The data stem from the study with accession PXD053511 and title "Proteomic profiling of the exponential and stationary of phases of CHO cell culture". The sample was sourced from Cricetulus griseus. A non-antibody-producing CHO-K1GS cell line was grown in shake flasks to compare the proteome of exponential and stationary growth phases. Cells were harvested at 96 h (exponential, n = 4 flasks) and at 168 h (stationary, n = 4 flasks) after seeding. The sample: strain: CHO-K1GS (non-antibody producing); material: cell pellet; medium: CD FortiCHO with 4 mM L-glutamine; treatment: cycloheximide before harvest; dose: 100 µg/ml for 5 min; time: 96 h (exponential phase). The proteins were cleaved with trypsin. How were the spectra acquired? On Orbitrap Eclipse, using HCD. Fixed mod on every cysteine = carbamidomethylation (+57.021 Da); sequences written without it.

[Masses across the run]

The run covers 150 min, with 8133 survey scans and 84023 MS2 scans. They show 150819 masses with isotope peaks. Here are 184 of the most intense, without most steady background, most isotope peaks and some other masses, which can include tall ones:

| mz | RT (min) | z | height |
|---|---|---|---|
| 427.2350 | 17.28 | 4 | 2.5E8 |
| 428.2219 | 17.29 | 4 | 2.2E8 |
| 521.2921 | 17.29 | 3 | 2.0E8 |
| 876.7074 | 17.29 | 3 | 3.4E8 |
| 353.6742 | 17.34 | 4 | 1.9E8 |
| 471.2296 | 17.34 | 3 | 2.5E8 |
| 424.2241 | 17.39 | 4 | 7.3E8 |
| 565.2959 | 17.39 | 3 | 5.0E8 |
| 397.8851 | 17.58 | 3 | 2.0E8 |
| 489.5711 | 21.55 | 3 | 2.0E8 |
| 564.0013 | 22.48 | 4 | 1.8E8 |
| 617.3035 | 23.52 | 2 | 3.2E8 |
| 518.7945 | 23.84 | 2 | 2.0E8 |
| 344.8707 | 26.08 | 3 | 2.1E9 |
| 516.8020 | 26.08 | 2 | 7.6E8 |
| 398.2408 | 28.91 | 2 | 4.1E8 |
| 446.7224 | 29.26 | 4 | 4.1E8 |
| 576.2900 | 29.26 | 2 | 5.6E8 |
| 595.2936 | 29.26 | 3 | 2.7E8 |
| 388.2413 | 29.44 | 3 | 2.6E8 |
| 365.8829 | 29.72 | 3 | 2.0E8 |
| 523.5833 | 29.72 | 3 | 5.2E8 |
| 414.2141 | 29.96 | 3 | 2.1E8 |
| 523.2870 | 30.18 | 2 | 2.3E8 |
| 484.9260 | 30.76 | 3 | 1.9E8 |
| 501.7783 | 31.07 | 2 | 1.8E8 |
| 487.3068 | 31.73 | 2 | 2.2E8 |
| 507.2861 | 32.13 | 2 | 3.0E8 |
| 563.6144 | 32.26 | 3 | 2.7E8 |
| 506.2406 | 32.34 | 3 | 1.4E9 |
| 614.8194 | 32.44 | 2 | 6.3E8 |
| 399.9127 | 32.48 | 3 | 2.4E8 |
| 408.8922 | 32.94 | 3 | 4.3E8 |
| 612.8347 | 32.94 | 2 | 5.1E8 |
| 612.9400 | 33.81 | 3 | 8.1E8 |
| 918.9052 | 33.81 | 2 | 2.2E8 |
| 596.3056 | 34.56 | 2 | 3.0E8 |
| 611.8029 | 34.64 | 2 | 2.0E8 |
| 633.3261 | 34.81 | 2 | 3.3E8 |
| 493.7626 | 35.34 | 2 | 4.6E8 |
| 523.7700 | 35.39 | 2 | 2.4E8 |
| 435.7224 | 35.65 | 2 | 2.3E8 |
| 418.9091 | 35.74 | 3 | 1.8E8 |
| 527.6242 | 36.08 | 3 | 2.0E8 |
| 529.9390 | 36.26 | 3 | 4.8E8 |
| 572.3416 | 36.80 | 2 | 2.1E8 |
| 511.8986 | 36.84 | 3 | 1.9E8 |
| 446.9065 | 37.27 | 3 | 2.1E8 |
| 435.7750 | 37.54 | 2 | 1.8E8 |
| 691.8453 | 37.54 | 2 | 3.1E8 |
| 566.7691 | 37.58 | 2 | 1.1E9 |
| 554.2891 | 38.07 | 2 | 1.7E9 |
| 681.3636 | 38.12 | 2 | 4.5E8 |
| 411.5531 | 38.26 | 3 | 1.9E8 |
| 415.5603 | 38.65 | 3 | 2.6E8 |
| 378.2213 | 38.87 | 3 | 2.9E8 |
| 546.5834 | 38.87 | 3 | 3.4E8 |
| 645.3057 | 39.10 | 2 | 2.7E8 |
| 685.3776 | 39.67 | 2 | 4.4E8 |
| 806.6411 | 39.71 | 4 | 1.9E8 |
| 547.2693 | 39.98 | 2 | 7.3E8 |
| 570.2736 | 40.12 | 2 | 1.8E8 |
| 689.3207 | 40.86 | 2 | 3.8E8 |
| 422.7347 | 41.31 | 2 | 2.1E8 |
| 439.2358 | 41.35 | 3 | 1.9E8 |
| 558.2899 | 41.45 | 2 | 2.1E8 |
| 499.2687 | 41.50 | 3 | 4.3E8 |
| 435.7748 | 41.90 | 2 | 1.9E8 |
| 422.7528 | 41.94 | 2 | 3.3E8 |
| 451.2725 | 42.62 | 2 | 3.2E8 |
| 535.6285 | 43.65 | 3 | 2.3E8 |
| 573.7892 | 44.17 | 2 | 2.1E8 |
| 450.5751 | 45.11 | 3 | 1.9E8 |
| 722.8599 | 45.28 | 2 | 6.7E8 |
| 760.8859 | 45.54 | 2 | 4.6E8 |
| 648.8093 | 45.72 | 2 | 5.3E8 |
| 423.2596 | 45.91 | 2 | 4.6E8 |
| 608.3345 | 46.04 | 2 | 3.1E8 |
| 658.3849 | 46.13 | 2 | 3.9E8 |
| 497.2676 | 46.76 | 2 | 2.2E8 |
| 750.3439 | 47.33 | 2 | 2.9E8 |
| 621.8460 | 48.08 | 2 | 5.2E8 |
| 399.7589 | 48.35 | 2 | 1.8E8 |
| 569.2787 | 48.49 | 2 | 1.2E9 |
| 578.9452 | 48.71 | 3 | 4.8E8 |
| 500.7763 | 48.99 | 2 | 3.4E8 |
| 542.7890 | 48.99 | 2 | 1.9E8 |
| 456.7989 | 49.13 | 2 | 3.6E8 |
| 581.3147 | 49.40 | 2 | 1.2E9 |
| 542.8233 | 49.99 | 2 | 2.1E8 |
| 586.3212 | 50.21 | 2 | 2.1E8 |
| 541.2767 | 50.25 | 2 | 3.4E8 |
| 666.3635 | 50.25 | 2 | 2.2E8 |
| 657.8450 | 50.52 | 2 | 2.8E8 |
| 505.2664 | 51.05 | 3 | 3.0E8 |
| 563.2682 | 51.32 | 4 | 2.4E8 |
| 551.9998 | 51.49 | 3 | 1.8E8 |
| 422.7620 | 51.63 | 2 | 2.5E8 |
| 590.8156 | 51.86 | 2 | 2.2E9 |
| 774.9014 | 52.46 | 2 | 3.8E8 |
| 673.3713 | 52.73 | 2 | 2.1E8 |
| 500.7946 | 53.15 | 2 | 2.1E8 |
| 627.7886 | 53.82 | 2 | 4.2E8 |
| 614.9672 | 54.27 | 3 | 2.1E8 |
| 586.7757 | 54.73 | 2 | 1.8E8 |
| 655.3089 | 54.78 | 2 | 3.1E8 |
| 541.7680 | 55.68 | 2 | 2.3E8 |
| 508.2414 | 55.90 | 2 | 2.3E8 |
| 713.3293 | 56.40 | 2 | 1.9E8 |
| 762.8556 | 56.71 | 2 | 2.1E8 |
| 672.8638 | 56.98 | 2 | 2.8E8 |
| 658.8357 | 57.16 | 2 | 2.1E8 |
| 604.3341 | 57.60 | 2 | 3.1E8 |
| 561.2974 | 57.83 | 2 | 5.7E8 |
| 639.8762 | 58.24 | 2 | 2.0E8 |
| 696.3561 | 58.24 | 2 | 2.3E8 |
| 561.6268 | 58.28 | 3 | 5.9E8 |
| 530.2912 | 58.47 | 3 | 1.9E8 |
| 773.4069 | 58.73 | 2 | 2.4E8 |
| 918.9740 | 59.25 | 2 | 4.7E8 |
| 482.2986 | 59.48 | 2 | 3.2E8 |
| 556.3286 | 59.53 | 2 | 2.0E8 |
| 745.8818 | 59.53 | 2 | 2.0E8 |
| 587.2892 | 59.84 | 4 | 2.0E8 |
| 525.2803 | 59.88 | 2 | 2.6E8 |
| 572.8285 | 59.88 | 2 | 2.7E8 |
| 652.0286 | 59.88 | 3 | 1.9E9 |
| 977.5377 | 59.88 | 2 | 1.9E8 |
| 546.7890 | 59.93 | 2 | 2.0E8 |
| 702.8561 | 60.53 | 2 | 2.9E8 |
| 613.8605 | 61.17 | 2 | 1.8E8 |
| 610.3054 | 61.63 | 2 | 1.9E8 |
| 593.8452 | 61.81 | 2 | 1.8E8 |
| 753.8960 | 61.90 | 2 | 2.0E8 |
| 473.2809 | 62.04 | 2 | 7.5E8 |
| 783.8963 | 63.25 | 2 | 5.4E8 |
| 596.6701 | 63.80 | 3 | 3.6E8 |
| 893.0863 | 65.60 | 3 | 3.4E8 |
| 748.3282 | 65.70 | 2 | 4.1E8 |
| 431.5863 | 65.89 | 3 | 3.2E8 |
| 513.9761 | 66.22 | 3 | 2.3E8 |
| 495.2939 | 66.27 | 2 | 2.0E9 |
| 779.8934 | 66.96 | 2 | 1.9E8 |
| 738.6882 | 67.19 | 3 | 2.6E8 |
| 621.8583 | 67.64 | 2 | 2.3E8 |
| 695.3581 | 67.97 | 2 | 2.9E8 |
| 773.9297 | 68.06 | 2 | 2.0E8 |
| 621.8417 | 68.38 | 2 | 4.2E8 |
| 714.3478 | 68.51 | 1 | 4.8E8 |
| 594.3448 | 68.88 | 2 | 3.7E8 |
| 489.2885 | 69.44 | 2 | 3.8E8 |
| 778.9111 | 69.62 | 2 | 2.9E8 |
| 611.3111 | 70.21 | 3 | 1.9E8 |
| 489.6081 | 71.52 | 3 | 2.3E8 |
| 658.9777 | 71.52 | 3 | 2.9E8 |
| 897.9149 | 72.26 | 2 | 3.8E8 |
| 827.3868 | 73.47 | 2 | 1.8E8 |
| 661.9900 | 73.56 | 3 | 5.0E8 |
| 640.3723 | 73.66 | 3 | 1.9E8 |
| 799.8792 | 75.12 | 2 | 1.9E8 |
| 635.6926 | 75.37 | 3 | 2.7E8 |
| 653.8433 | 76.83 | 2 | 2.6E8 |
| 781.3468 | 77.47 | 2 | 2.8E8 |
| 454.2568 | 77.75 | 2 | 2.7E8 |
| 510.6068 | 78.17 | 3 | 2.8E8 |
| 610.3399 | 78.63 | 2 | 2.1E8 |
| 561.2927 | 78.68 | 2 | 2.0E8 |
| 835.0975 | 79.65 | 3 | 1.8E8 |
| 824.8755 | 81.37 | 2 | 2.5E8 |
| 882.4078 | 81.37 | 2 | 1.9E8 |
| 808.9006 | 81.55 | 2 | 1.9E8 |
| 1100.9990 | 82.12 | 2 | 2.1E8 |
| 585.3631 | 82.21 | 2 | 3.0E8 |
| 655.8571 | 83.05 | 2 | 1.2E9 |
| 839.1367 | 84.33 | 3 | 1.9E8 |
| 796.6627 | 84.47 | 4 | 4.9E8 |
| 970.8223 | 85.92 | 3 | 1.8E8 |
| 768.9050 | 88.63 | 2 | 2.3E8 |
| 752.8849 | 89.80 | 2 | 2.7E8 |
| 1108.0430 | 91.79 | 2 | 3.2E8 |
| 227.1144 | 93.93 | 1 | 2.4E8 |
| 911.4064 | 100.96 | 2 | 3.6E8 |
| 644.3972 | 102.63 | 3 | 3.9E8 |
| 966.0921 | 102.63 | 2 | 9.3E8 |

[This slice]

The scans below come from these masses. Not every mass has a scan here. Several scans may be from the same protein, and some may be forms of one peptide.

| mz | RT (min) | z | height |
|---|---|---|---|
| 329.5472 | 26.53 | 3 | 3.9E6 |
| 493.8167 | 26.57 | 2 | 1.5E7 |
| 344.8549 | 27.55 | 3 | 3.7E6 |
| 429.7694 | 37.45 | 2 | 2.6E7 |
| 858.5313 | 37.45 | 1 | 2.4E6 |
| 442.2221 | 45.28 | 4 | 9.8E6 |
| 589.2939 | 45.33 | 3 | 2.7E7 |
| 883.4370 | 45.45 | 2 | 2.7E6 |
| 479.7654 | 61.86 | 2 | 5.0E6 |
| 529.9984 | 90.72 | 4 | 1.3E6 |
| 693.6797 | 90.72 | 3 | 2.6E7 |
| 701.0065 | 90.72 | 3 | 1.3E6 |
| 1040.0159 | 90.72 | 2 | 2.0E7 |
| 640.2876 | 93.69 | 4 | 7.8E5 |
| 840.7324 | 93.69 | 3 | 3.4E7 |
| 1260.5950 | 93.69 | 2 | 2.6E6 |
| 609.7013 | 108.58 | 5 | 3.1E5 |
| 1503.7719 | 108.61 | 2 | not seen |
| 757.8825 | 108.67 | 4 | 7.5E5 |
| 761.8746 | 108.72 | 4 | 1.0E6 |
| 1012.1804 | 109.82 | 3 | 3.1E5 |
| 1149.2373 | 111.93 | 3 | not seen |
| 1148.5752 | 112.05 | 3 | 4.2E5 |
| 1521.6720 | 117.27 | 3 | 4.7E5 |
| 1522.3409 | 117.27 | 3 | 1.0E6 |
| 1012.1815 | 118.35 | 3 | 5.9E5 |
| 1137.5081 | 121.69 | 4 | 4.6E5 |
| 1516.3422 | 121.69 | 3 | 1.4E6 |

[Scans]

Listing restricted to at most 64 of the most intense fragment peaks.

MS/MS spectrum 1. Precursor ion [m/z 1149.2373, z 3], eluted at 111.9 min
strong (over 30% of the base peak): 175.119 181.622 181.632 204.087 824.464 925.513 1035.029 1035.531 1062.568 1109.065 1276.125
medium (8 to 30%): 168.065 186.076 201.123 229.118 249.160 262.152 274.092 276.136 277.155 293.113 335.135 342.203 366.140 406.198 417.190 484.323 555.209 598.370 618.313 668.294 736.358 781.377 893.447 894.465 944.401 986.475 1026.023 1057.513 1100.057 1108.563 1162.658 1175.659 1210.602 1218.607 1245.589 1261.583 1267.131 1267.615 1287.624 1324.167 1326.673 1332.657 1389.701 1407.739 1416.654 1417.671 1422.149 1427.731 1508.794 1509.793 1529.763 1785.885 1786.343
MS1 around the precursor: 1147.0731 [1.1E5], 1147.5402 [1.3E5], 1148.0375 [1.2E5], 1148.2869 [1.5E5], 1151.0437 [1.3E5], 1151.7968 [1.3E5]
Annotated peaks: y1 +R 175.119, y4 +PVI 484.323, y5 +N 598.370, y7 +PE 824.464, y8 +T 925.513, y9 +H 1062.568, y10 +I 1175.659, y12 +TM 1407.739, y13 +T 1508.794, y15 +NY 1785.885, y15++ 893.447, y18++ +PSV 1035.029, y19++ +F 1108.563, y21++ +GY 1218.607, y22++ +N[+0.9840] 1276.125, y23++ +I 1332.657, b2 +LY 277.155, b3 +E 406.198, b5 +FD 668.294, b6 +L 781.377, b7 +I 894.465, y18-H2O++ 1026.023, y19-NH3++ 1100.057, y22-NH3++ 1267.615, a2 249.160, internal-DL-CO 201.123, internal-DL 229.118, internal-YE 293.113, internal-DLI 342.203, internal-YEFD 555.209, y18++ M+1 1035.531, y19++ M+1 1109.065, y13 M+1 1509.793
Interpretation: LYEFDLIN[+0.9840]GYFPSVNYTTMIHTPENPVIR at M+1
Estimated confidence: 0.90

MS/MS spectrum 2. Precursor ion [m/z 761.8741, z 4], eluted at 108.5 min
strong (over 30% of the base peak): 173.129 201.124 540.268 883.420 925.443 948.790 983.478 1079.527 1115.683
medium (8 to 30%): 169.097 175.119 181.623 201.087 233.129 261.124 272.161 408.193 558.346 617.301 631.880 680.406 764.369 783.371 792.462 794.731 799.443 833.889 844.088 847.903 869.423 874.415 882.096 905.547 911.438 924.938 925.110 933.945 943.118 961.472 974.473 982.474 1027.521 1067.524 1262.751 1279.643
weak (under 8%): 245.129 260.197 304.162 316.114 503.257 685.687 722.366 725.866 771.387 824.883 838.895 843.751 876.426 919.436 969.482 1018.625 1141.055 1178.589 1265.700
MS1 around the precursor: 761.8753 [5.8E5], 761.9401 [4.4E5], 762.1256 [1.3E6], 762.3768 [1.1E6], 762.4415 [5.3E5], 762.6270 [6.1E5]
Annotated peaks: y1 +R 175.119, y2 +E 304.162, y4 +QA 503.257, y5 +N 617.301, y6 +F 764.369, y7 +F 911.438, y8 +A 982.474, y9 +P 1079.527, y9++ 540.268, y10 +V 1178.589, y11 +T 1279.643, y18++ 1027.521, y21+++ +AEQ 794.731, y22+++ +F 843.751, y23+++ +D 882.096, y24+++ +E 925.110, y25+++ +A 948.790, b2 +SL 201.124, b3 +A 272.161, b16++ 883.420, b17++ +T 933.945, b18++ +V 983.478, b20++ +PA 1067.524, b21++ +F 1141.055, b16-H2O++ 874.415, b17-H2O++ 924.938, b18-H2O++ 974.473, a2 173.129, internal-PA 169.097, internal-AE 201.087, internal-AED 316.114, y24+++ M+1 925.443
Interpretation: SLAEDFAEQPIKDAVITVPAFFNQAER and a calcium ion in place of two protons (+37.947 Da), position not fixed by the fragments
Estimated confidence: 0.90

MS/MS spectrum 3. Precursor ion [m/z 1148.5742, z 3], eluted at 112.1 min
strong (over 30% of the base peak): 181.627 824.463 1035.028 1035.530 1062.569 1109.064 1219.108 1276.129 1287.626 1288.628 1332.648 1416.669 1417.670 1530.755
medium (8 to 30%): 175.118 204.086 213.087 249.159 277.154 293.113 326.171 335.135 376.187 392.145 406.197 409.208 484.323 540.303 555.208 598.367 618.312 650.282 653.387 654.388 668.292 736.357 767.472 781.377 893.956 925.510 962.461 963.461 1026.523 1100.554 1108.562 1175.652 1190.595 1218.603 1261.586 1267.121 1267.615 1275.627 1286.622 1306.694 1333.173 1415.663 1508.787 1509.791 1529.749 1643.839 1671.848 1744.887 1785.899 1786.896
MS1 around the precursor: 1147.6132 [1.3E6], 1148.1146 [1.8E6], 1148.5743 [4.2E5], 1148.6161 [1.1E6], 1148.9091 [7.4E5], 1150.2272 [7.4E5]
Annotated peaks: y1 +R 175.118, y4 +PVI 484.323, y5 +N 598.367, y7 +PE 824.463, y8 +T 925.510, y9 +H 1062.569, y10 +I 1175.652, y11 +M 1306.694, y13 +TT 1508.787, y14 +Y 1671.848, y15 +N 1785.899, y18++ +PSV 1035.028, y19++ +F 1108.562, y21++ +GY 1218.603, y22++ +N 1275.627, b2 +LY 277.154, b3 +E 406.197, b5 +FD 668.292, b6 +L 781.377, y18-NH3++ 1026.523, y22-NH3++ 1267.121, b5-H2O 650.282, a2 249.159, internal-NGY 335.135, internal-FDL 376.187, internal-EFD 392.145, internal-YEFD 555.208, y18++ M+1 1035.530, y19++ M+1 1109.064, y21++ M+1 1219.108, y22-NH3++ M+1 1267.615, y13 M+1 1509.791, y15 M+1 1786.896
Interpretation: LYEFDLINGYFPSVNYTTMIHTPENPVIR
Estimated confidence: 0.99

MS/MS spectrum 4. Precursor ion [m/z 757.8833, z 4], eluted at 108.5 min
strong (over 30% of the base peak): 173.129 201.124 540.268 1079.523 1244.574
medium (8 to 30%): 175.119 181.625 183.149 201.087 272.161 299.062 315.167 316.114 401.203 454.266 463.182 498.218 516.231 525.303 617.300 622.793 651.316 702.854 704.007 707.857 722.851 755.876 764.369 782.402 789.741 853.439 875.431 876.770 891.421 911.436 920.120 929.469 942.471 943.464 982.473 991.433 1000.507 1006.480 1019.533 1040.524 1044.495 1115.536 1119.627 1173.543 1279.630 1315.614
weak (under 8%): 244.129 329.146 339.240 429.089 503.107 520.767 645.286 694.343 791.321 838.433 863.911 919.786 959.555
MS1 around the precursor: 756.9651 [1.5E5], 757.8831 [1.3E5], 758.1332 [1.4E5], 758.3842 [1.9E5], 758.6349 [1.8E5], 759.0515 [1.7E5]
Annotated peaks: no ion series assigned
Interpretation: no reliable match

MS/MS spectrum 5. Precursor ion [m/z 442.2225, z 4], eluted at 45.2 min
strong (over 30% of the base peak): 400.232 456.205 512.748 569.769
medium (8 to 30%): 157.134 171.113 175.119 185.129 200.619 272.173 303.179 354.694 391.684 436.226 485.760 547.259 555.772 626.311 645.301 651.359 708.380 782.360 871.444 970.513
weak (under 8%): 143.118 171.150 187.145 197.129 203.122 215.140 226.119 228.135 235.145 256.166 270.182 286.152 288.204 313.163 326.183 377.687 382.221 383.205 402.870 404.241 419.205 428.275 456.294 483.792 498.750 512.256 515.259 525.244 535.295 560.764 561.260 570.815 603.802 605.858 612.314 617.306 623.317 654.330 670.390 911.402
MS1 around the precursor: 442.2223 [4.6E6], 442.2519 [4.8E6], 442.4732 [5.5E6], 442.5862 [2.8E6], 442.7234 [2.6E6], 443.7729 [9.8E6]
Annotated peaks: y1 +R 175.119, y2 +Q 303.179, y3 +P 400.232, y3++ 200.619, y4 +D 515.259, b3 +DRF 419.205, b5 +PE 645.301, b6 +H 782.360, b6++ 391.684, b7 +E 911.402, b7++ 456.205, b8++ +L 512.748, b9++ +N 569.769, b10++ +I 626.311, y2-NH3 286.152, y3-H2O 382.221, y3-NH3 383.205, b9-H2O++ 560.764, b9-NH3++ 561.260, b10-H2O++ 617.306, internal-PQ 226.119, internal-LN 228.135
Interpretation: DRFPEHELNIDPQR
Estimated confidence: 0.99

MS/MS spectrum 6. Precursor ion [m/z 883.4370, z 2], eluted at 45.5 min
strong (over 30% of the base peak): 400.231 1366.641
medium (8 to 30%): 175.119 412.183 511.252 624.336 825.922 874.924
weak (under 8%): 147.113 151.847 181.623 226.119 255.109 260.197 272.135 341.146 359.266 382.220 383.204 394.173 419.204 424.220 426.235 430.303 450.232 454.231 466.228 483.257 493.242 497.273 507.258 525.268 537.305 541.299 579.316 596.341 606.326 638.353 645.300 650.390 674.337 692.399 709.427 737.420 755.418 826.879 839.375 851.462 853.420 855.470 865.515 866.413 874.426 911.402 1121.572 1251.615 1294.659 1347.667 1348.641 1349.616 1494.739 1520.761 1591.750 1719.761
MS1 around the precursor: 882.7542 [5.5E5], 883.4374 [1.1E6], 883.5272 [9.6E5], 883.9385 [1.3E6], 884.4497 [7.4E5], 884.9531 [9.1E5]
The same neutral mass as scan 5, at another charge and at about the same time. Recurring here: that scan's b3, b5, b7, y1 and y3.
Annotated peaks: y1 +R 175.119, y3 +PQ 400.231, y7 855.470, y9 +HE 1121.572, y11 +PE 1347.667, y11++ 674.337, y12 +F 1494.739, y13++ +R 825.922, b2 +DR 272.135, b3 +F 419.204, b5 +PE 645.300, b7 +HE 911.402, b10 +LNI 1251.615, b11 +D 1366.641, b13 +PQ 1591.750, y3-H2O 382.220, y3-NH3 383.204, b2-NH3 255.109, b11-H2O 1348.641, b11-NH3 1349.616, p-H2O++ 874.426, p-NH3++ 874.924, internal-PQ 226.119, internal-DPQ 341.146, internal-IDPQ 454.231
Interpretation: DRFPEHELNIDPQR
Estimated confidence: 0.99

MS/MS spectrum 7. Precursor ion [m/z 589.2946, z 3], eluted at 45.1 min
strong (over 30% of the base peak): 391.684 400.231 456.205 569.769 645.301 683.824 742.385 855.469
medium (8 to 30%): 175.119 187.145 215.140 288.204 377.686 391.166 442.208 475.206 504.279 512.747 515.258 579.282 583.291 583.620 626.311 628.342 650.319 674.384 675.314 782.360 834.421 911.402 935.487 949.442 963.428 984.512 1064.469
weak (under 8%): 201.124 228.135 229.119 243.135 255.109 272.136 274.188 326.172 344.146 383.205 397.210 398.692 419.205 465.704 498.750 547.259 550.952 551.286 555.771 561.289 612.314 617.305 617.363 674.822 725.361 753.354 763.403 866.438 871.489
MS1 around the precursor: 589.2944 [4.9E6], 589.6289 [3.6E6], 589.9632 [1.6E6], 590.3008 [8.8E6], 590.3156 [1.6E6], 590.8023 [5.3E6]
Same neutral mass as scan 5, at another charge and at about the same time. The peaks in common include scan 5's b7, b7++, b8++, b9++, b10++, y1, y3 and y4.
Annotated peaks: y1 +R 175.119, y3 +PQ 400.231, y4 +D 515.258, y5 +I 628.342, y6 +N 742.385, y7 +L 855.469, y8 +E 984.512, y9++ +H 561.289, y13+++ 550.952, b2 +DR 272.136, b3 +F 419.205, b5 +PE 645.301, b6 +H 782.360, b6++ 391.684, b7 +E 911.402, b7++ 456.205, b8++ +L 512.747, b9++ +N 569.769, b10++ +I 626.311, b11++ +D 683.824, y3-NH3 383.205, y6-NH3 725.361, b2-NH3 255.109, b10-H2O++ 617.305, b11-H2O++ 674.822, b11-NH3++ 675.314, p-H2O+++ 583.291, p-NH3+++ 583.620, internal-EL-CO 215.140, internal-LN 228.135, internal-EL 243.135, internal-IDP 326.172, y13+++ M+1 551.286
Interpretation: DRFPEHELNIDPQR
Estimated confidence: 0.99
Probably co-isolated: LDDCGLTEVR (2+), giving b2 229.119, y2 274.188, b3 344.146, y4 504.279, y5 617.363, y6 674.384, y7 834.421, y8 949.442, y9 1064.469

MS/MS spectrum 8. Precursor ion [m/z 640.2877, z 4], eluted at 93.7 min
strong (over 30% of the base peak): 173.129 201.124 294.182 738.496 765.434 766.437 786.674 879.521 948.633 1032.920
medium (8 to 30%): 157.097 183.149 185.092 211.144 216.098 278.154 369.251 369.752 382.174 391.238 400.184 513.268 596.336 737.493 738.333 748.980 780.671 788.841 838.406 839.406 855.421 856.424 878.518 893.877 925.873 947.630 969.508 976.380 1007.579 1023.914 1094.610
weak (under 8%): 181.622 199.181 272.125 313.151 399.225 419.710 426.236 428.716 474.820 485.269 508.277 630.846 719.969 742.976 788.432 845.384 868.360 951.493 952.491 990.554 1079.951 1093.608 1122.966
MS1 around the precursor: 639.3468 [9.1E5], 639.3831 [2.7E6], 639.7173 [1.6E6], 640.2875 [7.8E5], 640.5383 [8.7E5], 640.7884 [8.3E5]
Annotated peaks: y2 +FK 294.182, y4 +VD 508.277, y6 +DD 738.333, y15++ 893.877, y19+++ 719.969, y20++ +S 1122.966, y20+++ 748.980, y21+++ +L 786.674, b2 +TV 201.124, b15++ 788.841, b16++ +L 845.384, a2 173.129
Interpretation: TVLSANADHMAQIEGLMDDVDFK + a calcium ion in place of two protons (+37.947 Da) (site open)
Estimated confidence: 0.40

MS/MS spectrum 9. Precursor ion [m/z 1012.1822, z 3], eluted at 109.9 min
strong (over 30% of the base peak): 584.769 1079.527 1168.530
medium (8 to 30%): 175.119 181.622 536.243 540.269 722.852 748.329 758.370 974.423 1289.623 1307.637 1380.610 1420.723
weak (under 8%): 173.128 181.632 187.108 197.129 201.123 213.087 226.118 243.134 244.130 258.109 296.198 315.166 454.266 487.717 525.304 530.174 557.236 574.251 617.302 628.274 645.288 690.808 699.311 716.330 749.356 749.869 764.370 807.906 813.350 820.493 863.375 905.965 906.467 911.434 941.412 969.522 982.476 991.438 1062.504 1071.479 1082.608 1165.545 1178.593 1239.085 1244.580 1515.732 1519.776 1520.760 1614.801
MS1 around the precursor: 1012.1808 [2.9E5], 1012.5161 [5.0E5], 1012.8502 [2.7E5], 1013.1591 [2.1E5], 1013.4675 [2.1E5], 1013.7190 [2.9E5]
Relative to scan 2, the neutral mass is about 9.94 Da lighter. Shared peaks include scan 2's y1, y5, y6, y7, y8, y9, y9++ and y10.
Annotated peaks: y1 +R 175.119, y5 617.302, y6 +F 764.370, y7 +F 911.434, y8 +A 982.476, y9 +P 1079.527, y9++ 540.269, y10 +V 1178.593, y11 +T[+27.9949] 1307.637, y12 +I 1420.723, b2 +SL 201.123, b8 863.375, b9 +Q 991.438, b13++ 722.852, b14 +A 1515.732, b14++ 758.370, b15 +V 1614.801, b15++ 807.906, y9-NH3 1062.504, y11-H2O 1289.623, b6-H2O 645.288, b7-H2O 716.330, a2 173.128, internal-VP 197.129, internal-QP 226.118, internal-IT[+27.9949] 243.134, internal-KD 244.130, internal-EQ 258.109, internal-KDA 315.166, internal-PIKD 454.266, internal-PIKDA 525.304
Interpretation: SLAEDFAEQPIKDAVIT[+27.9949]VPAFFNQAER
Estimated confidence: 0.90

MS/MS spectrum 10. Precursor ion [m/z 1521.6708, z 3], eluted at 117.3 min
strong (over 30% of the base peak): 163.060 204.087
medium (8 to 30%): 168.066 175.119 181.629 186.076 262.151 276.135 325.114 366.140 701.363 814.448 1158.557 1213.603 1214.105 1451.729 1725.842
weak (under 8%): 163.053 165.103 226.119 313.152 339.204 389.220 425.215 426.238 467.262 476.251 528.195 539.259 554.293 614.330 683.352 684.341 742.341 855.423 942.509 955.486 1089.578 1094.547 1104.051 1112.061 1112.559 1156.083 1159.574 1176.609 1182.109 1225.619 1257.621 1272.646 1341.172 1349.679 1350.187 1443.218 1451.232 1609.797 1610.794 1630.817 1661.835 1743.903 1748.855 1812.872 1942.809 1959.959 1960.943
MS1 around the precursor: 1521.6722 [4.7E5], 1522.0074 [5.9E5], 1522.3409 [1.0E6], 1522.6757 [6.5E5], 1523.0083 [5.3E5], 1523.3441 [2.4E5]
Annotated peaks: y1 +R 175.119, y2 +S 262.151, y3 +Y 425.215, y4 +N 539.259, y14 1609.797, y19++ 1112.061, b2 +FQ 276.135, b3 +I 389.220, b4 +S 476.251, b6 +PQ 701.363, b7 +L 814.448, b8 +Q 942.509, b9 +F 1089.578, b10 +S 1176.609, b14 1630.817, b15 +L 1743.903, b6-H2O 683.352, b6-NH3 684.341, b10-NH3 1159.574, ox HexNAc-2H2O 168.066, ox HexNAc-H2O 186.076, ox HexNAc 204.087, ox HexHexNAc 366.140, ox Hex2HexNAc 528.195, Y0++ 1349.679, Y1++ 1451.232, internal-PQ 226.119, internal-SPQ 313.152, internal-PQL 339.204, internal-QISP 426.238, internal-PQLQ 467.262, internal-PQLQF 614.330, y19++ M+1 1112.559, Y0++ M+1 1350.187, Y1++ M+1 1451.729, y14 M+1 1610.794
Interpretation: FQISPQLQFSPEEVLGM[+15.9949]VLN[+1864.6342]YSR
Estimated confidence: 0.90

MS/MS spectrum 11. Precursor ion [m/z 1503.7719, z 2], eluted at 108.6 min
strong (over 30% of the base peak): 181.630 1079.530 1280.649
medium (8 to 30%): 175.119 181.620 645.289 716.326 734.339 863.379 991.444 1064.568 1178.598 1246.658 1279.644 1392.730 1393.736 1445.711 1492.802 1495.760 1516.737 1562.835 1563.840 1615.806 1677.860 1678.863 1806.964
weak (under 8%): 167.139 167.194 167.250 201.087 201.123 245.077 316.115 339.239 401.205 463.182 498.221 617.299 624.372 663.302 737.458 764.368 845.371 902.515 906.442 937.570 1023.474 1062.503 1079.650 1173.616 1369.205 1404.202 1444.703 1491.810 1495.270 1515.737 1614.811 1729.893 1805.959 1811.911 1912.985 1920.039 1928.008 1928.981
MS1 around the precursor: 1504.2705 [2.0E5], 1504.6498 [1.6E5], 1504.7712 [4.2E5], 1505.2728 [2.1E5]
Relative to scan 9, the neutral mass is about 28.00 Da lighter. Shared peaks include that scan's b9, b14, b15, y1, y5, y6, y9 and y10. Moved by the same mass: that scan's y11 to 1279.644, y12 to 1392.730.
Annotated peaks: y1 +R 175.119, y5 617.299, y6 +F 764.368, y9 +PAF 1079.530, y10 +V 1178.598, y11 +T 1279.644, y12 +I 1392.730, y13 +V 1491.810, y14 +A 1562.835, y15 +D 1677.860, y16 +K 1805.959, b2 +SL 201.123, b4 +AE 401.205, b6 +DF 663.302, b7 +A 734.339, b8 +E 863.379, b9 +Q 991.444, b13 1444.703, b14 +A 1515.737, b15 +V 1614.811, b18 +ITV 1928.008, y9-NH3 1062.503, b5-H2O 498.221, b6-H2O 645.289, b7-H2O 716.326, b8-H2O 845.371, b17-NH3 1811.911, p-NH3++ 1495.270, internal-AE 201.087, internal-ED 245.077, internal-AED 316.115, internal-PIK 339.239, internal-AEDF 463.182, internal-PIKDAV 624.372, y11 M+1 1280.649, y12 M+1 1393.736, b13 M+1 1445.711, y13 M+1 1492.802, p-NH3++ M+1 1495.760, b14 M+1 1516.737, y14 M+1 1563.840, b15 M+1 1615.806, y15 M+1 1678.863, y16 M+1 1806.964
Interpretation: SLAEDFAEQPIKDAVITVPAFFNQAER
Estimated confidence: 0.99

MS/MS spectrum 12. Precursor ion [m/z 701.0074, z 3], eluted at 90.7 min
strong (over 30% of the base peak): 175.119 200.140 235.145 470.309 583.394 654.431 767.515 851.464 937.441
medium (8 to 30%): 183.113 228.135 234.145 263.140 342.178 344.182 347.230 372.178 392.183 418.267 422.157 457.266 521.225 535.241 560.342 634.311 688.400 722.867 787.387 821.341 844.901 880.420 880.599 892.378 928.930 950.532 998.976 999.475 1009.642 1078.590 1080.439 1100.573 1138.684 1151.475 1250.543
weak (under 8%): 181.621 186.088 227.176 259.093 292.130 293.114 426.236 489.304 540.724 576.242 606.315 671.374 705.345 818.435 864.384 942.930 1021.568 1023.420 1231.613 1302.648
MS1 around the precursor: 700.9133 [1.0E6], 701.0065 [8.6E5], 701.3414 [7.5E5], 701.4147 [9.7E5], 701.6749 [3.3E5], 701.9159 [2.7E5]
Annotated peaks: no ion series assigned
Interpretation: no peptide assigned

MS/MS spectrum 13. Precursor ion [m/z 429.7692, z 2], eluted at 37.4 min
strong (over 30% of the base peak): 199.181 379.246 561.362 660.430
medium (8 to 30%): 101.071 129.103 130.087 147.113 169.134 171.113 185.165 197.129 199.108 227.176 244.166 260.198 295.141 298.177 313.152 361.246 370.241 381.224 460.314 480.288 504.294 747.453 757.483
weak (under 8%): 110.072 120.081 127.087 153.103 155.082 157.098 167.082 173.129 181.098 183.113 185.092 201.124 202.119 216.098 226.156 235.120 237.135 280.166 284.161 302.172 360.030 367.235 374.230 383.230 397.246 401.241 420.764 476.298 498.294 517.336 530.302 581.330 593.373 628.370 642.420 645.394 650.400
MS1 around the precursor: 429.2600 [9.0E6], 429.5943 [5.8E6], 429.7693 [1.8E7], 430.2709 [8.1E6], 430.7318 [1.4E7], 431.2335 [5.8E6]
Annotated peaks: y1 +K 147.113, y2 +L 260.198, y3 +T 361.246, y4 +V 460.314, y5 +T 561.362, y6 +V 660.430, y7 +P 757.483, y7++ 379.246, b2 +TP 199.108, b3 +V 298.177, b5 +TV 498.294, y1-H2O 129.103, y1-NH3 130.087, y6-H2O 642.420, y7-H2O++ 370.241, b2-H2O 181.098, b3-H2O 280.166, b5-H2O 480.288, b6-H2O 581.330, a2 171.113, p-H2O++ 420.764, internal-PV-CO 169.134, internal-VT-CO 173.129, internal-VT-H2O 183.113, internal-PV 197.129, internal-VT 201.124, internal-TVT-H2O 284.161, internal-TVT 302.172, internal-PVTV 397.246, internal-VTVT 401.241
Interpretation: TPVTVTLK
Estimated confidence: 0.99

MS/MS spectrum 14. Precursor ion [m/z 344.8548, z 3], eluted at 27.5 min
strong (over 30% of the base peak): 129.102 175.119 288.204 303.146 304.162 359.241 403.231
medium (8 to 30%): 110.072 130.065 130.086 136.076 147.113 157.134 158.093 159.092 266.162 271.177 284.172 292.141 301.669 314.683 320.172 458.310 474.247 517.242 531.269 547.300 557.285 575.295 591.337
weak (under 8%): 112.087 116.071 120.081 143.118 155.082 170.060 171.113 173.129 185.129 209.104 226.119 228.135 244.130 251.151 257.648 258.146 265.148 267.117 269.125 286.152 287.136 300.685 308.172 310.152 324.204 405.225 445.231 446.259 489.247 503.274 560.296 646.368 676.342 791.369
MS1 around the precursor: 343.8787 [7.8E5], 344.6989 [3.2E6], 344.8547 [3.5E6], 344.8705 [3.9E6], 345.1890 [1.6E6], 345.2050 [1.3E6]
Annotated peaks: y1 +R 175.119, y2 +E 304.162, y3 +V 403.231, y5 +SW 676.342, y5+++ 226.119, y6 +D 791.369, y1-NH3 158.093, y2-H2O 286.152, y2-NH3 287.136, internal-KDSW 517.242, immonium R-NH3 112.087, immonium W 159.092
Interpretation: LKDSWVER
Estimated confidence: 0.98
Probably co-isolated: YRPGTVALR (3+), giving y2 288.204, b2 320.172, y3 359.241, y4 458.310, b4 474.247, b5 575.295

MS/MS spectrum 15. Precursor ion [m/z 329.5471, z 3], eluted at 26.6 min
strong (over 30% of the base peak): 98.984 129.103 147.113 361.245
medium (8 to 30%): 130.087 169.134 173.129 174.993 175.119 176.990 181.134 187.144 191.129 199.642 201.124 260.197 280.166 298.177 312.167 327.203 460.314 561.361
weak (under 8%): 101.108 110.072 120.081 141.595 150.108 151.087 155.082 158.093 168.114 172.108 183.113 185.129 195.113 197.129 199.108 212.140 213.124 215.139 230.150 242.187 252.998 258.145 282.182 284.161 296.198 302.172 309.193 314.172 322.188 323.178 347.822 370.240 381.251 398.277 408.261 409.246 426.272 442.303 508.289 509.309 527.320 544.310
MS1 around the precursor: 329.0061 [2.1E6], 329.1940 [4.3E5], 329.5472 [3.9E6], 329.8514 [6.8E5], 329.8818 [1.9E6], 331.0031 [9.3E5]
Compared with scan 13, the neutral mass is about 128.10 Da heavier. The peaks in common include that scan's y1, y2, y3, y4 and y5. Shifted by that mass: scan 13's b2 to 327.203 (b3 here), b3 to 426.272 (b4 here).
Annotated peaks: y1 +K 147.113, y2 +L 260.197, y3 +T 361.245, y4 +V 460.314, y5 +T 561.361, b2 +KT 230.150, b3 +P 327.203, b4 +V 426.272, b5 +T 527.320, y1-H2O 129.103, y1-NH3 130.087, y2-H2O 242.187, y4-H2O 442.303, y7-H2O++ 370.240, b2-H2O 212.140, b2-NH3 213.124, b3-H2O 309.193, b4-H2O 408.261, b4-NH3 409.246, b5-H2O 509.309, a1 101.108, a4 398.277, internal-TPV-H2O 280.166, internal-TVT-H2O 284.161, internal-TPV 298.177, internal-TVT 302.172
Interpretation: KTPVTVTLK
Estimated confidence: 0.99

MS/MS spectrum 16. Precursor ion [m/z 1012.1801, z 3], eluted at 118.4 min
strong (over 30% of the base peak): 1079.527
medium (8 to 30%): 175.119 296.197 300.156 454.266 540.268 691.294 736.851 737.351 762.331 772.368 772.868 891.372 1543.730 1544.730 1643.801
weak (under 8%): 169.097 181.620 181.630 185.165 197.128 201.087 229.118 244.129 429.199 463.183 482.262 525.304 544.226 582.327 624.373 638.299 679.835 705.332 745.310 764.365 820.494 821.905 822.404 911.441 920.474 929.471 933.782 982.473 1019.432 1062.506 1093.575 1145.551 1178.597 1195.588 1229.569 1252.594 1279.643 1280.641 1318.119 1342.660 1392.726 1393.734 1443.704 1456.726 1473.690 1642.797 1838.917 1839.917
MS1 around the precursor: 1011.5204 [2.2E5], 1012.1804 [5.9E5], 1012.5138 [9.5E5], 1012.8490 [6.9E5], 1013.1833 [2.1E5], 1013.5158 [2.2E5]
Annotated peaks: y1 +R 175.119, y6 764.365, y7 +F 911.441, y8 +A 982.473, y9 +P 1079.527, y9++ 540.268, y10 +V 1178.597, y11 +T 1279.643, y12 +I 1392.726, b2 +[+27.9949]-SL 229.118, b3 +A 300.156, b4 +E 429.199, b5 +D 544.226, b6 +F 691.294, b7 +A 762.331, b8 +E 891.372, b9 +Q 1019.432, b11 +PI 1229.569, b13++ +KD 736.851, b14 +A 1543.730, b14++ 772.368, b15 +V 1642.797, b15++ 821.905, y9-NH3 1062.506, b17-H2O 1838.917, b17-NH3 1839.917, internal-PA 169.097, internal-VP 197.128, internal-AE 201.087, internal-KD 244.129, internal-PIKD 454.266, internal-AEDF 463.183, internal-PIKDA 525.304, internal-PIKDAV 624.373, internal-PAFFNQ 705.332, b13++ M+1 737.351, b14++ M+1 772.868, y11 M+1 1280.641, y12 M+1 1393.734, b14 M+1 1544.730, b15 M+1 1643.801
Interpretation: [+27.9949]-SLAEDFAEQPIKDAVITVPAFFNQAER
Estimated confidence: 0.50
Also possible: S[+27.9949]LAEDFAEQPIKDAVITVPAFFNQAER (prob. 0.40)
Localization is not certain.

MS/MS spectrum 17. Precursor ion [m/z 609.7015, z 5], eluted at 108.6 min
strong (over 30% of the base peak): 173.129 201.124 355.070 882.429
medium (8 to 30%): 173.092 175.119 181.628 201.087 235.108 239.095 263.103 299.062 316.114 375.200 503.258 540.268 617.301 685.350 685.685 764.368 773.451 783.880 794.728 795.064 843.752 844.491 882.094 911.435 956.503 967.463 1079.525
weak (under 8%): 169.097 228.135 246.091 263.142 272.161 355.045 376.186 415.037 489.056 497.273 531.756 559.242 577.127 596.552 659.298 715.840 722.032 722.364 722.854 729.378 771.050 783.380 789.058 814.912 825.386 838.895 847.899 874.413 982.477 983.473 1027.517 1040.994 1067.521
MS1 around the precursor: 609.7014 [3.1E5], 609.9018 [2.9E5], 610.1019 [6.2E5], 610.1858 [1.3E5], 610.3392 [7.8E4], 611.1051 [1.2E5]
The same neutral mass and time as scan 2, whose y7, y8, y9, y9++, y18++, y21+++, y22+++ and y23+++ recur. So it is probably the same peptide, though this scan can't settle it alone.
Annotated peaks: no ion series assigned
Interpretation: unknown

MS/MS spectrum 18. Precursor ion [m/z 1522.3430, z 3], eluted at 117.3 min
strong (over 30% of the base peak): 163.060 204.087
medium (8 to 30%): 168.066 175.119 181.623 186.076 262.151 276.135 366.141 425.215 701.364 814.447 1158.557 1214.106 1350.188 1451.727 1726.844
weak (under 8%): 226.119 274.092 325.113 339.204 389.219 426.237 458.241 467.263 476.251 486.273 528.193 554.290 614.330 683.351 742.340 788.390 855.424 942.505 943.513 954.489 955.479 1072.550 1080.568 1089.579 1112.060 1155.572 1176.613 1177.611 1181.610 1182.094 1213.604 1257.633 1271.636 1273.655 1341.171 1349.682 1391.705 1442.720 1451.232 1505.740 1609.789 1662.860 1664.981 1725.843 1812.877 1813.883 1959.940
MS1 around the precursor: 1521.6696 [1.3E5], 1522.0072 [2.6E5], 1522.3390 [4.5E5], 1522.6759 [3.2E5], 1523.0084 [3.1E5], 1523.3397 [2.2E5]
Annotated peaks: y1 +R 175.119, y2 +S 262.151, y3 +Y 425.215, y14 1609.789, y19++ 1112.060, y20++ +S 1155.572, b2 +FQ 276.135, b3 +I 389.219, b4 +S 476.251, b6 +PQ 701.364, b7 +L 814.447, b8 +Q 942.505, b9 +F 1089.579, b10 +S 1176.613, b11 +P 1273.655, y13-NH3 1505.740, b4-H2O 458.241, b6-H2O 683.351, b9-NH3 1072.550, ox HexNAc-2H2O 168.066, ox HexNAc-H2O 186.076, ox HexNAc 204.087, ox HexHexNAc 366.141, ox Hex2HexNAc 528.193, Y0++ 1349.682, Y1++ 1451.232, internal-PQ 226.119, internal-PQL 339.204, internal-QISP 426.237, internal-PQLQ 467.263, internal-PQLQF 614.330, b8 M+1 943.513, b10 M+1 1177.611
Interpretation: FQISPQLQFSPEEVLGM[+15.9949]VLNYSR carrying about 1867 Da of N-glycan of unsettled composition
Estimated confidence: 0.90

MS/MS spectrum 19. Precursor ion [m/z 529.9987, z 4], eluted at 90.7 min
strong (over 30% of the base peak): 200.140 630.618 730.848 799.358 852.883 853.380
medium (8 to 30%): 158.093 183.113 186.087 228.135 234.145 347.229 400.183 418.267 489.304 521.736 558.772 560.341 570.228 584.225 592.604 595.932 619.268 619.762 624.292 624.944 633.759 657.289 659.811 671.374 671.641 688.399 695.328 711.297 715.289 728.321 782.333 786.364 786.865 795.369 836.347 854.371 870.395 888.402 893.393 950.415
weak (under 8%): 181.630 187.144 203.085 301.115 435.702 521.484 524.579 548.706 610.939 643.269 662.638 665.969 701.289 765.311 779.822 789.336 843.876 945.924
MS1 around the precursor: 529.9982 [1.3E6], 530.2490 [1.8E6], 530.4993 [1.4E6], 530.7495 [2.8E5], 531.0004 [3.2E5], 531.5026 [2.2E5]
Annotated peaks: no ion series assigned
Interpretation: unknown

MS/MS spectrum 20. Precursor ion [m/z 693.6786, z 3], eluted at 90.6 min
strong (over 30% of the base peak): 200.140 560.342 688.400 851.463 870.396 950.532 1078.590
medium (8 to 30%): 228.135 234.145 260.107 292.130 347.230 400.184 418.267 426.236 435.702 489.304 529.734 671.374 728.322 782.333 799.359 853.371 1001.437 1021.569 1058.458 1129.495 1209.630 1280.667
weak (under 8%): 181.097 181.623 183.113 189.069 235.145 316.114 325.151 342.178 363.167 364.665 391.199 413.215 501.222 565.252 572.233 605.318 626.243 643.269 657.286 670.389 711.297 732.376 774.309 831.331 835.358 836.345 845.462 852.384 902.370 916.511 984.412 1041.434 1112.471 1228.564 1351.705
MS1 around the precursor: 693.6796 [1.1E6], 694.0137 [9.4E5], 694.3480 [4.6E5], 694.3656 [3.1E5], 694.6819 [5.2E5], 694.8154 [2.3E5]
Annotated peaks: y2 +SK 234.145, y3 +L 347.230, y4 +A 418.267, y5 +A 489.304, y6 +A 560.342, y7 +Q 688.400, y8 +Y 851.463, y8++ 426.236, y9 +V 950.532, y10 +A 1021.569, y11 +G 1078.590, y12 +M 1209.630, y12++ 605.318, y13 +A 1280.667, y14 +A 1351.705, b2 +NI 228.135, b3 +N 342.178, b4 +A 413.215, b6 +DE 657.286, b7 +A 728.322, b8 +A 799.359, b9 +A 870.396, b10 +M 1001.437, b11 +G 1058.458, b12 +A 1129.495, b13 +V 1228.564, y7-H2O 670.389, y7-NH3 671.374, b3-NH3 325.151, b7-NH3 711.297, b8-NH3 782.333, b9-H2O 852.384, b9-NH3 853.371, b10-NH3 984.412, b11-NH3 1041.434, b12-NH3 1112.471, a2 200.140, internal-MG 189.069, internal-AMG 260.107, internal-YQ 292.130, internal-ADE 316.114, internal-YQA 363.167, internal-VYQ 391.199
Interpretation: NINADEAAAMGAVYQAAALSK
Estimated confidence: 0.99

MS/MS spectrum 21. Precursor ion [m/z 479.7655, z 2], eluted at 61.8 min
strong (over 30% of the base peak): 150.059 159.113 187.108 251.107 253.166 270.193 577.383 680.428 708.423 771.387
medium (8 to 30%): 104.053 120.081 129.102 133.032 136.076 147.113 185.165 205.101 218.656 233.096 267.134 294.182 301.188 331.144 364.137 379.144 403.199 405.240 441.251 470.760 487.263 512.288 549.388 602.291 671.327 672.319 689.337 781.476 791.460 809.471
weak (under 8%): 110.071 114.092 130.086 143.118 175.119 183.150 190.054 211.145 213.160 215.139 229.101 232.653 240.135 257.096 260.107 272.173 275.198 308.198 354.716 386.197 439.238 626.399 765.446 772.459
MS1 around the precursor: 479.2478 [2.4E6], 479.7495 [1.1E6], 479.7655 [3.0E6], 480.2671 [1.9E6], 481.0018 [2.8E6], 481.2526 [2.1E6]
Annotated peaks: y1 +M 150.059, y2 +T 251.107, y6 689.337, b2 +LR 270.193, b4++ +PP 232.653, b5 +I 577.383, b6 +M 708.423, b6++ 354.716, b7 +T 809.471, b7++ 405.240, y2-H2O 233.096, y3-H2O 364.137, y6-H2O 671.327, b2-NH3 253.166, b7-H2O 791.460, a5 549.388, a6 680.428, a7 781.476, p-H2O++ 470.760, internal-PI-CO 183.150, internal-PI 211.145, internal-PPI 308.198, internal-PPIM 439.238, immonium M 104.053
Interpretation: LRPPIMTM
Estimated confidence: 0.98

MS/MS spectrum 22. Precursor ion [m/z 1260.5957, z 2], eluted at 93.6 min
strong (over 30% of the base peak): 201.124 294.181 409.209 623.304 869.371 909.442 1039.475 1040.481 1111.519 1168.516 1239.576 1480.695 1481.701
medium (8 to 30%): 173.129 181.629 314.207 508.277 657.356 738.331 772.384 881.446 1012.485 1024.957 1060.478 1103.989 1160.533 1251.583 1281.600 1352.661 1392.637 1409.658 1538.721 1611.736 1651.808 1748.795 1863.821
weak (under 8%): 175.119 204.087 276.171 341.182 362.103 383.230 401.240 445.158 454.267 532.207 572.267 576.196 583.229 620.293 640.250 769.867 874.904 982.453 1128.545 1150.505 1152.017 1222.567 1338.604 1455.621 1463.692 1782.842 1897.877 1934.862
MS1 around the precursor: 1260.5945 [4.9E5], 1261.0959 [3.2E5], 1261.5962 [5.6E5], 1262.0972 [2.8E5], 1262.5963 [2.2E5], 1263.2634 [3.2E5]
Annotated peaks: y2 +FK 294.181, y3 +D 409.209, y4 +V 508.277, y5 +D 623.304, y6 +D 738.331, y7 +M 869.371, y8 +L 982.453, y9 +G 1039.475, y10 +E 1168.516, y11 +I 1281.600, y12 +Q 1409.658, y13 +A 1480.695, y14 +M 1611.736, y15 +H 1748.795, y15++ 874.904, y16 +D 1863.821, y17 +A 1934.862, y18++ +N 1024.957, y19++ +A 1060.478, y20++ +S 1103.989, y21++ +L 1160.533, b2 +TV 201.124, b3 +L 314.207, b4 +S 401.240, b7 +ANA 657.356, b8 +D 772.384, b9 +H 909.442, b10 +M 1040.481, b11 +A 1111.519, b12 +Q 1239.576, b12++ 620.293, b13 +I 1352.661, b14 +E 1481.701, b15 +G 1538.721, b15++ 769.867, b16 +L 1651.808, b17 +M 1782.842, b18 +D 1897.877, y2-H2O 276.171, y10-H2O 1150.505, y12-NH3 1392.637, y21-NH3++ 1152.017, b4-H2O 383.230, b5-H2O 454.267, b14-H2O 1463.692, a2 173.129, a9 881.446, a10 1012.485, p-H2O++ 1251.583, internal-MDD 362.103, internal-DDVD 445.158
Interpretation: TVLSANADHMAQIEGLMDDVDFK
Estimated confidence: 0.99

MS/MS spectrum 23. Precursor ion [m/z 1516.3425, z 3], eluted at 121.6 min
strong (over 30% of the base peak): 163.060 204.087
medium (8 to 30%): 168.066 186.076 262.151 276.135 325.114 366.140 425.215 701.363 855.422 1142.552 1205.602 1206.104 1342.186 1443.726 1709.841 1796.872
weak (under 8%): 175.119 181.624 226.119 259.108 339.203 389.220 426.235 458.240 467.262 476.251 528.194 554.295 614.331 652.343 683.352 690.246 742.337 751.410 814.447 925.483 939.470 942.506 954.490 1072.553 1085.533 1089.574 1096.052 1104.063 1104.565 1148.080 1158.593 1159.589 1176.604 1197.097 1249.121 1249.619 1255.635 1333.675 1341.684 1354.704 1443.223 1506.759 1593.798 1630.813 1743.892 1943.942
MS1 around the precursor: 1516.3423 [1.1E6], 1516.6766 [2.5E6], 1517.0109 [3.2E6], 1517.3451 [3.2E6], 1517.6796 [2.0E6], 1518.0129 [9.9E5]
Annotated peaks: y1 +R 175.119, y2 +S 262.151, y3 +Y 425.215, y5 +LN 652.343, y6 +V 751.410, y8 +GM 939.470, y13 1506.759, y14 +S 1593.798, y19++ 1104.063, b2 +FQ 276.135, b3 +I 389.220, b4 +S 476.251, b6 +PQ 701.363, b7 +L 814.447, b8 +Q 942.506, b9 +F 1089.574, b10 +S 1176.604, b14 1630.813, b15 +L 1743.892, b2-NH3 259.108, b4-H2O 458.240, b6-H2O 683.352, b8-NH3 925.483, b9-NH3 1072.553, b10-H2O 1158.593, b10-NH3 1159.589, ox HexNAc-2H2O 168.066, ox HexNAc-H2O 186.076, ox HexNAc 204.087, ox HexHexNAc 366.140, ox Hex2HexNAc 528.194, Y0++ 1341.684, Y1++ 1443.223, internal-PQ 226.119, internal-PQL 339.203, internal-QISP 426.235, internal-PQLQ 467.262, internal-PQLQF 614.331, y19++ M+1 1104.565, Y0++ M+1 1342.186, Y1++ M+1 1443.726
Interpretation: FQISPQLQFSPEEVLGMVLN[+1864.6342]YSR
Estimated confidence: 0.90

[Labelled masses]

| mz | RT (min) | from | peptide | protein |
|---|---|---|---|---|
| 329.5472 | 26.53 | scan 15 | KTPVTVTLK | HYOU1 |
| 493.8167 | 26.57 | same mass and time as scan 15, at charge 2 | KTPVTVTLK | HYOU1 |
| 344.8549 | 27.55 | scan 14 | LKDSWVER | Lanosterol 14-alpha demethylase (G3GXG4) |
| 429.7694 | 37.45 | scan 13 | TPVTVTLK | HYOU1 |
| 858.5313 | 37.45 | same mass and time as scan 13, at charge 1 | TPVTVTLK | HYOU1 |
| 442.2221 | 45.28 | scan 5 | DRFPEHELNIDPQR | HYOU1 |
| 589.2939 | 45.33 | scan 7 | DRFPEHELNIDPQR | HYOU1 |
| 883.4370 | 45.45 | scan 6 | DRFPEHELNIDPQR | HYOU1 |
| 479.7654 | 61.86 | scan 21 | LRPPIMTM | Lanosterol 14-alpha demethylase (G3GXG4) |
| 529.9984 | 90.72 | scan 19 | unlabelled | - |
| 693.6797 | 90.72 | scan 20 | NINADEAAAMGAVYQAAALSK | HYOU1 |
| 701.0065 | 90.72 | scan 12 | unlabelled | - |
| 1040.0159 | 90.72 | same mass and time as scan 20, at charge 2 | NINADEAAAMGAVYQAAALSK | HYOU1 |
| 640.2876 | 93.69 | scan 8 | TVLSANADHMAQIEGLMDDVDFK plus a calcium ion in place of two protons (+37.947 Da), site not determined (only a guess) | HYOU1, if the peptide is right |
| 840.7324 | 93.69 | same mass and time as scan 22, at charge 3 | TVLSANADHMAQIEGLMDDVDFK | HYOU1 |
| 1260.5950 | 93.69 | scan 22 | TVLSANADHMAQIEGLMDDVDFK | HYOU1 |
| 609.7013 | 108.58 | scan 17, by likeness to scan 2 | SLAEDFAEQPIKDAVITVPAFFNQAER and a calcium ion in place of two protons (+37.947 Da), position not fixed by the fragments | HYOU1 |
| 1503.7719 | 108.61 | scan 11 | SLAEDFAEQPIKDAVITVPAFFNQAER | HYOU1 |
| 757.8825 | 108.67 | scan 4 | unlabelled | - |
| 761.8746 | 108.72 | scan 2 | SLAEDFAEQPIKDAVITVPAFFNQAER with a calcium ion in place of two protons (+37.947 Da); the site is not settled | HYOU1 |
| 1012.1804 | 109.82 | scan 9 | SLAEDFAEQPIKDAVIT[+27.9949]VPAFFNQAER | HYOU1 |
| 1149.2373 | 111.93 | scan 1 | LYEFDLIN[+0.9840]GYFPSVNYTTMIHTPENPVIR at M+1 | Lanosterol 14-alpha demethylase (G3GXG4) |
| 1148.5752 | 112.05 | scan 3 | LYEFDLINGYFPSVNYTTMIHTPENPVIR | Lanosterol 14-alpha demethylase (G3GXG4) |
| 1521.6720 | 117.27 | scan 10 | FQISPQLQFSPEEVLGM[+15.9949]VLN[+1864.6342]YSR | HYOU1 |
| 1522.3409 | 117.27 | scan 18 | FQISPQLQFSPEEVLGM[+15.9949]VLNYSR plus an N-glycan near 1867 Da; its composition is open | HYOU1 |
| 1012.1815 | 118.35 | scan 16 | [+27.9949]-SLAEDFAEQPIKDAVITVPAFFNQAER (site uncertain) | HYOU1 |
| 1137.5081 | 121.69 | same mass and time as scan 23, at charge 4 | FQISPQLQFSPEEVLGMVLN[+1864.6342]YSR | HYOU1 |
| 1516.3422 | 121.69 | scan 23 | FQISPQLQFSPEEVLGMVLN[+1864.6342]YSR | HYOU1 |

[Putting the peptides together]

- Scans 1, 3, 14 and 21: 3 peptides of Lanosterol 14-alpha demethylase (LOC100762189, G3GXG4). These scans cover residues 373-380, 411-418 and 469-497 of its 503 residues.
- Scans 2, 5, 6, 7, 9, 10, 11, 13, 15, 16, 18, 20, 22 and 23: 7 peptides of Hypoxia up-regulated protein 1 (HYOU1, Q60432). These scans cover residues 67-75, 118-131, 136-185, 318-340 and 408-428 of its 999 residues. Scan 8 may belong here too.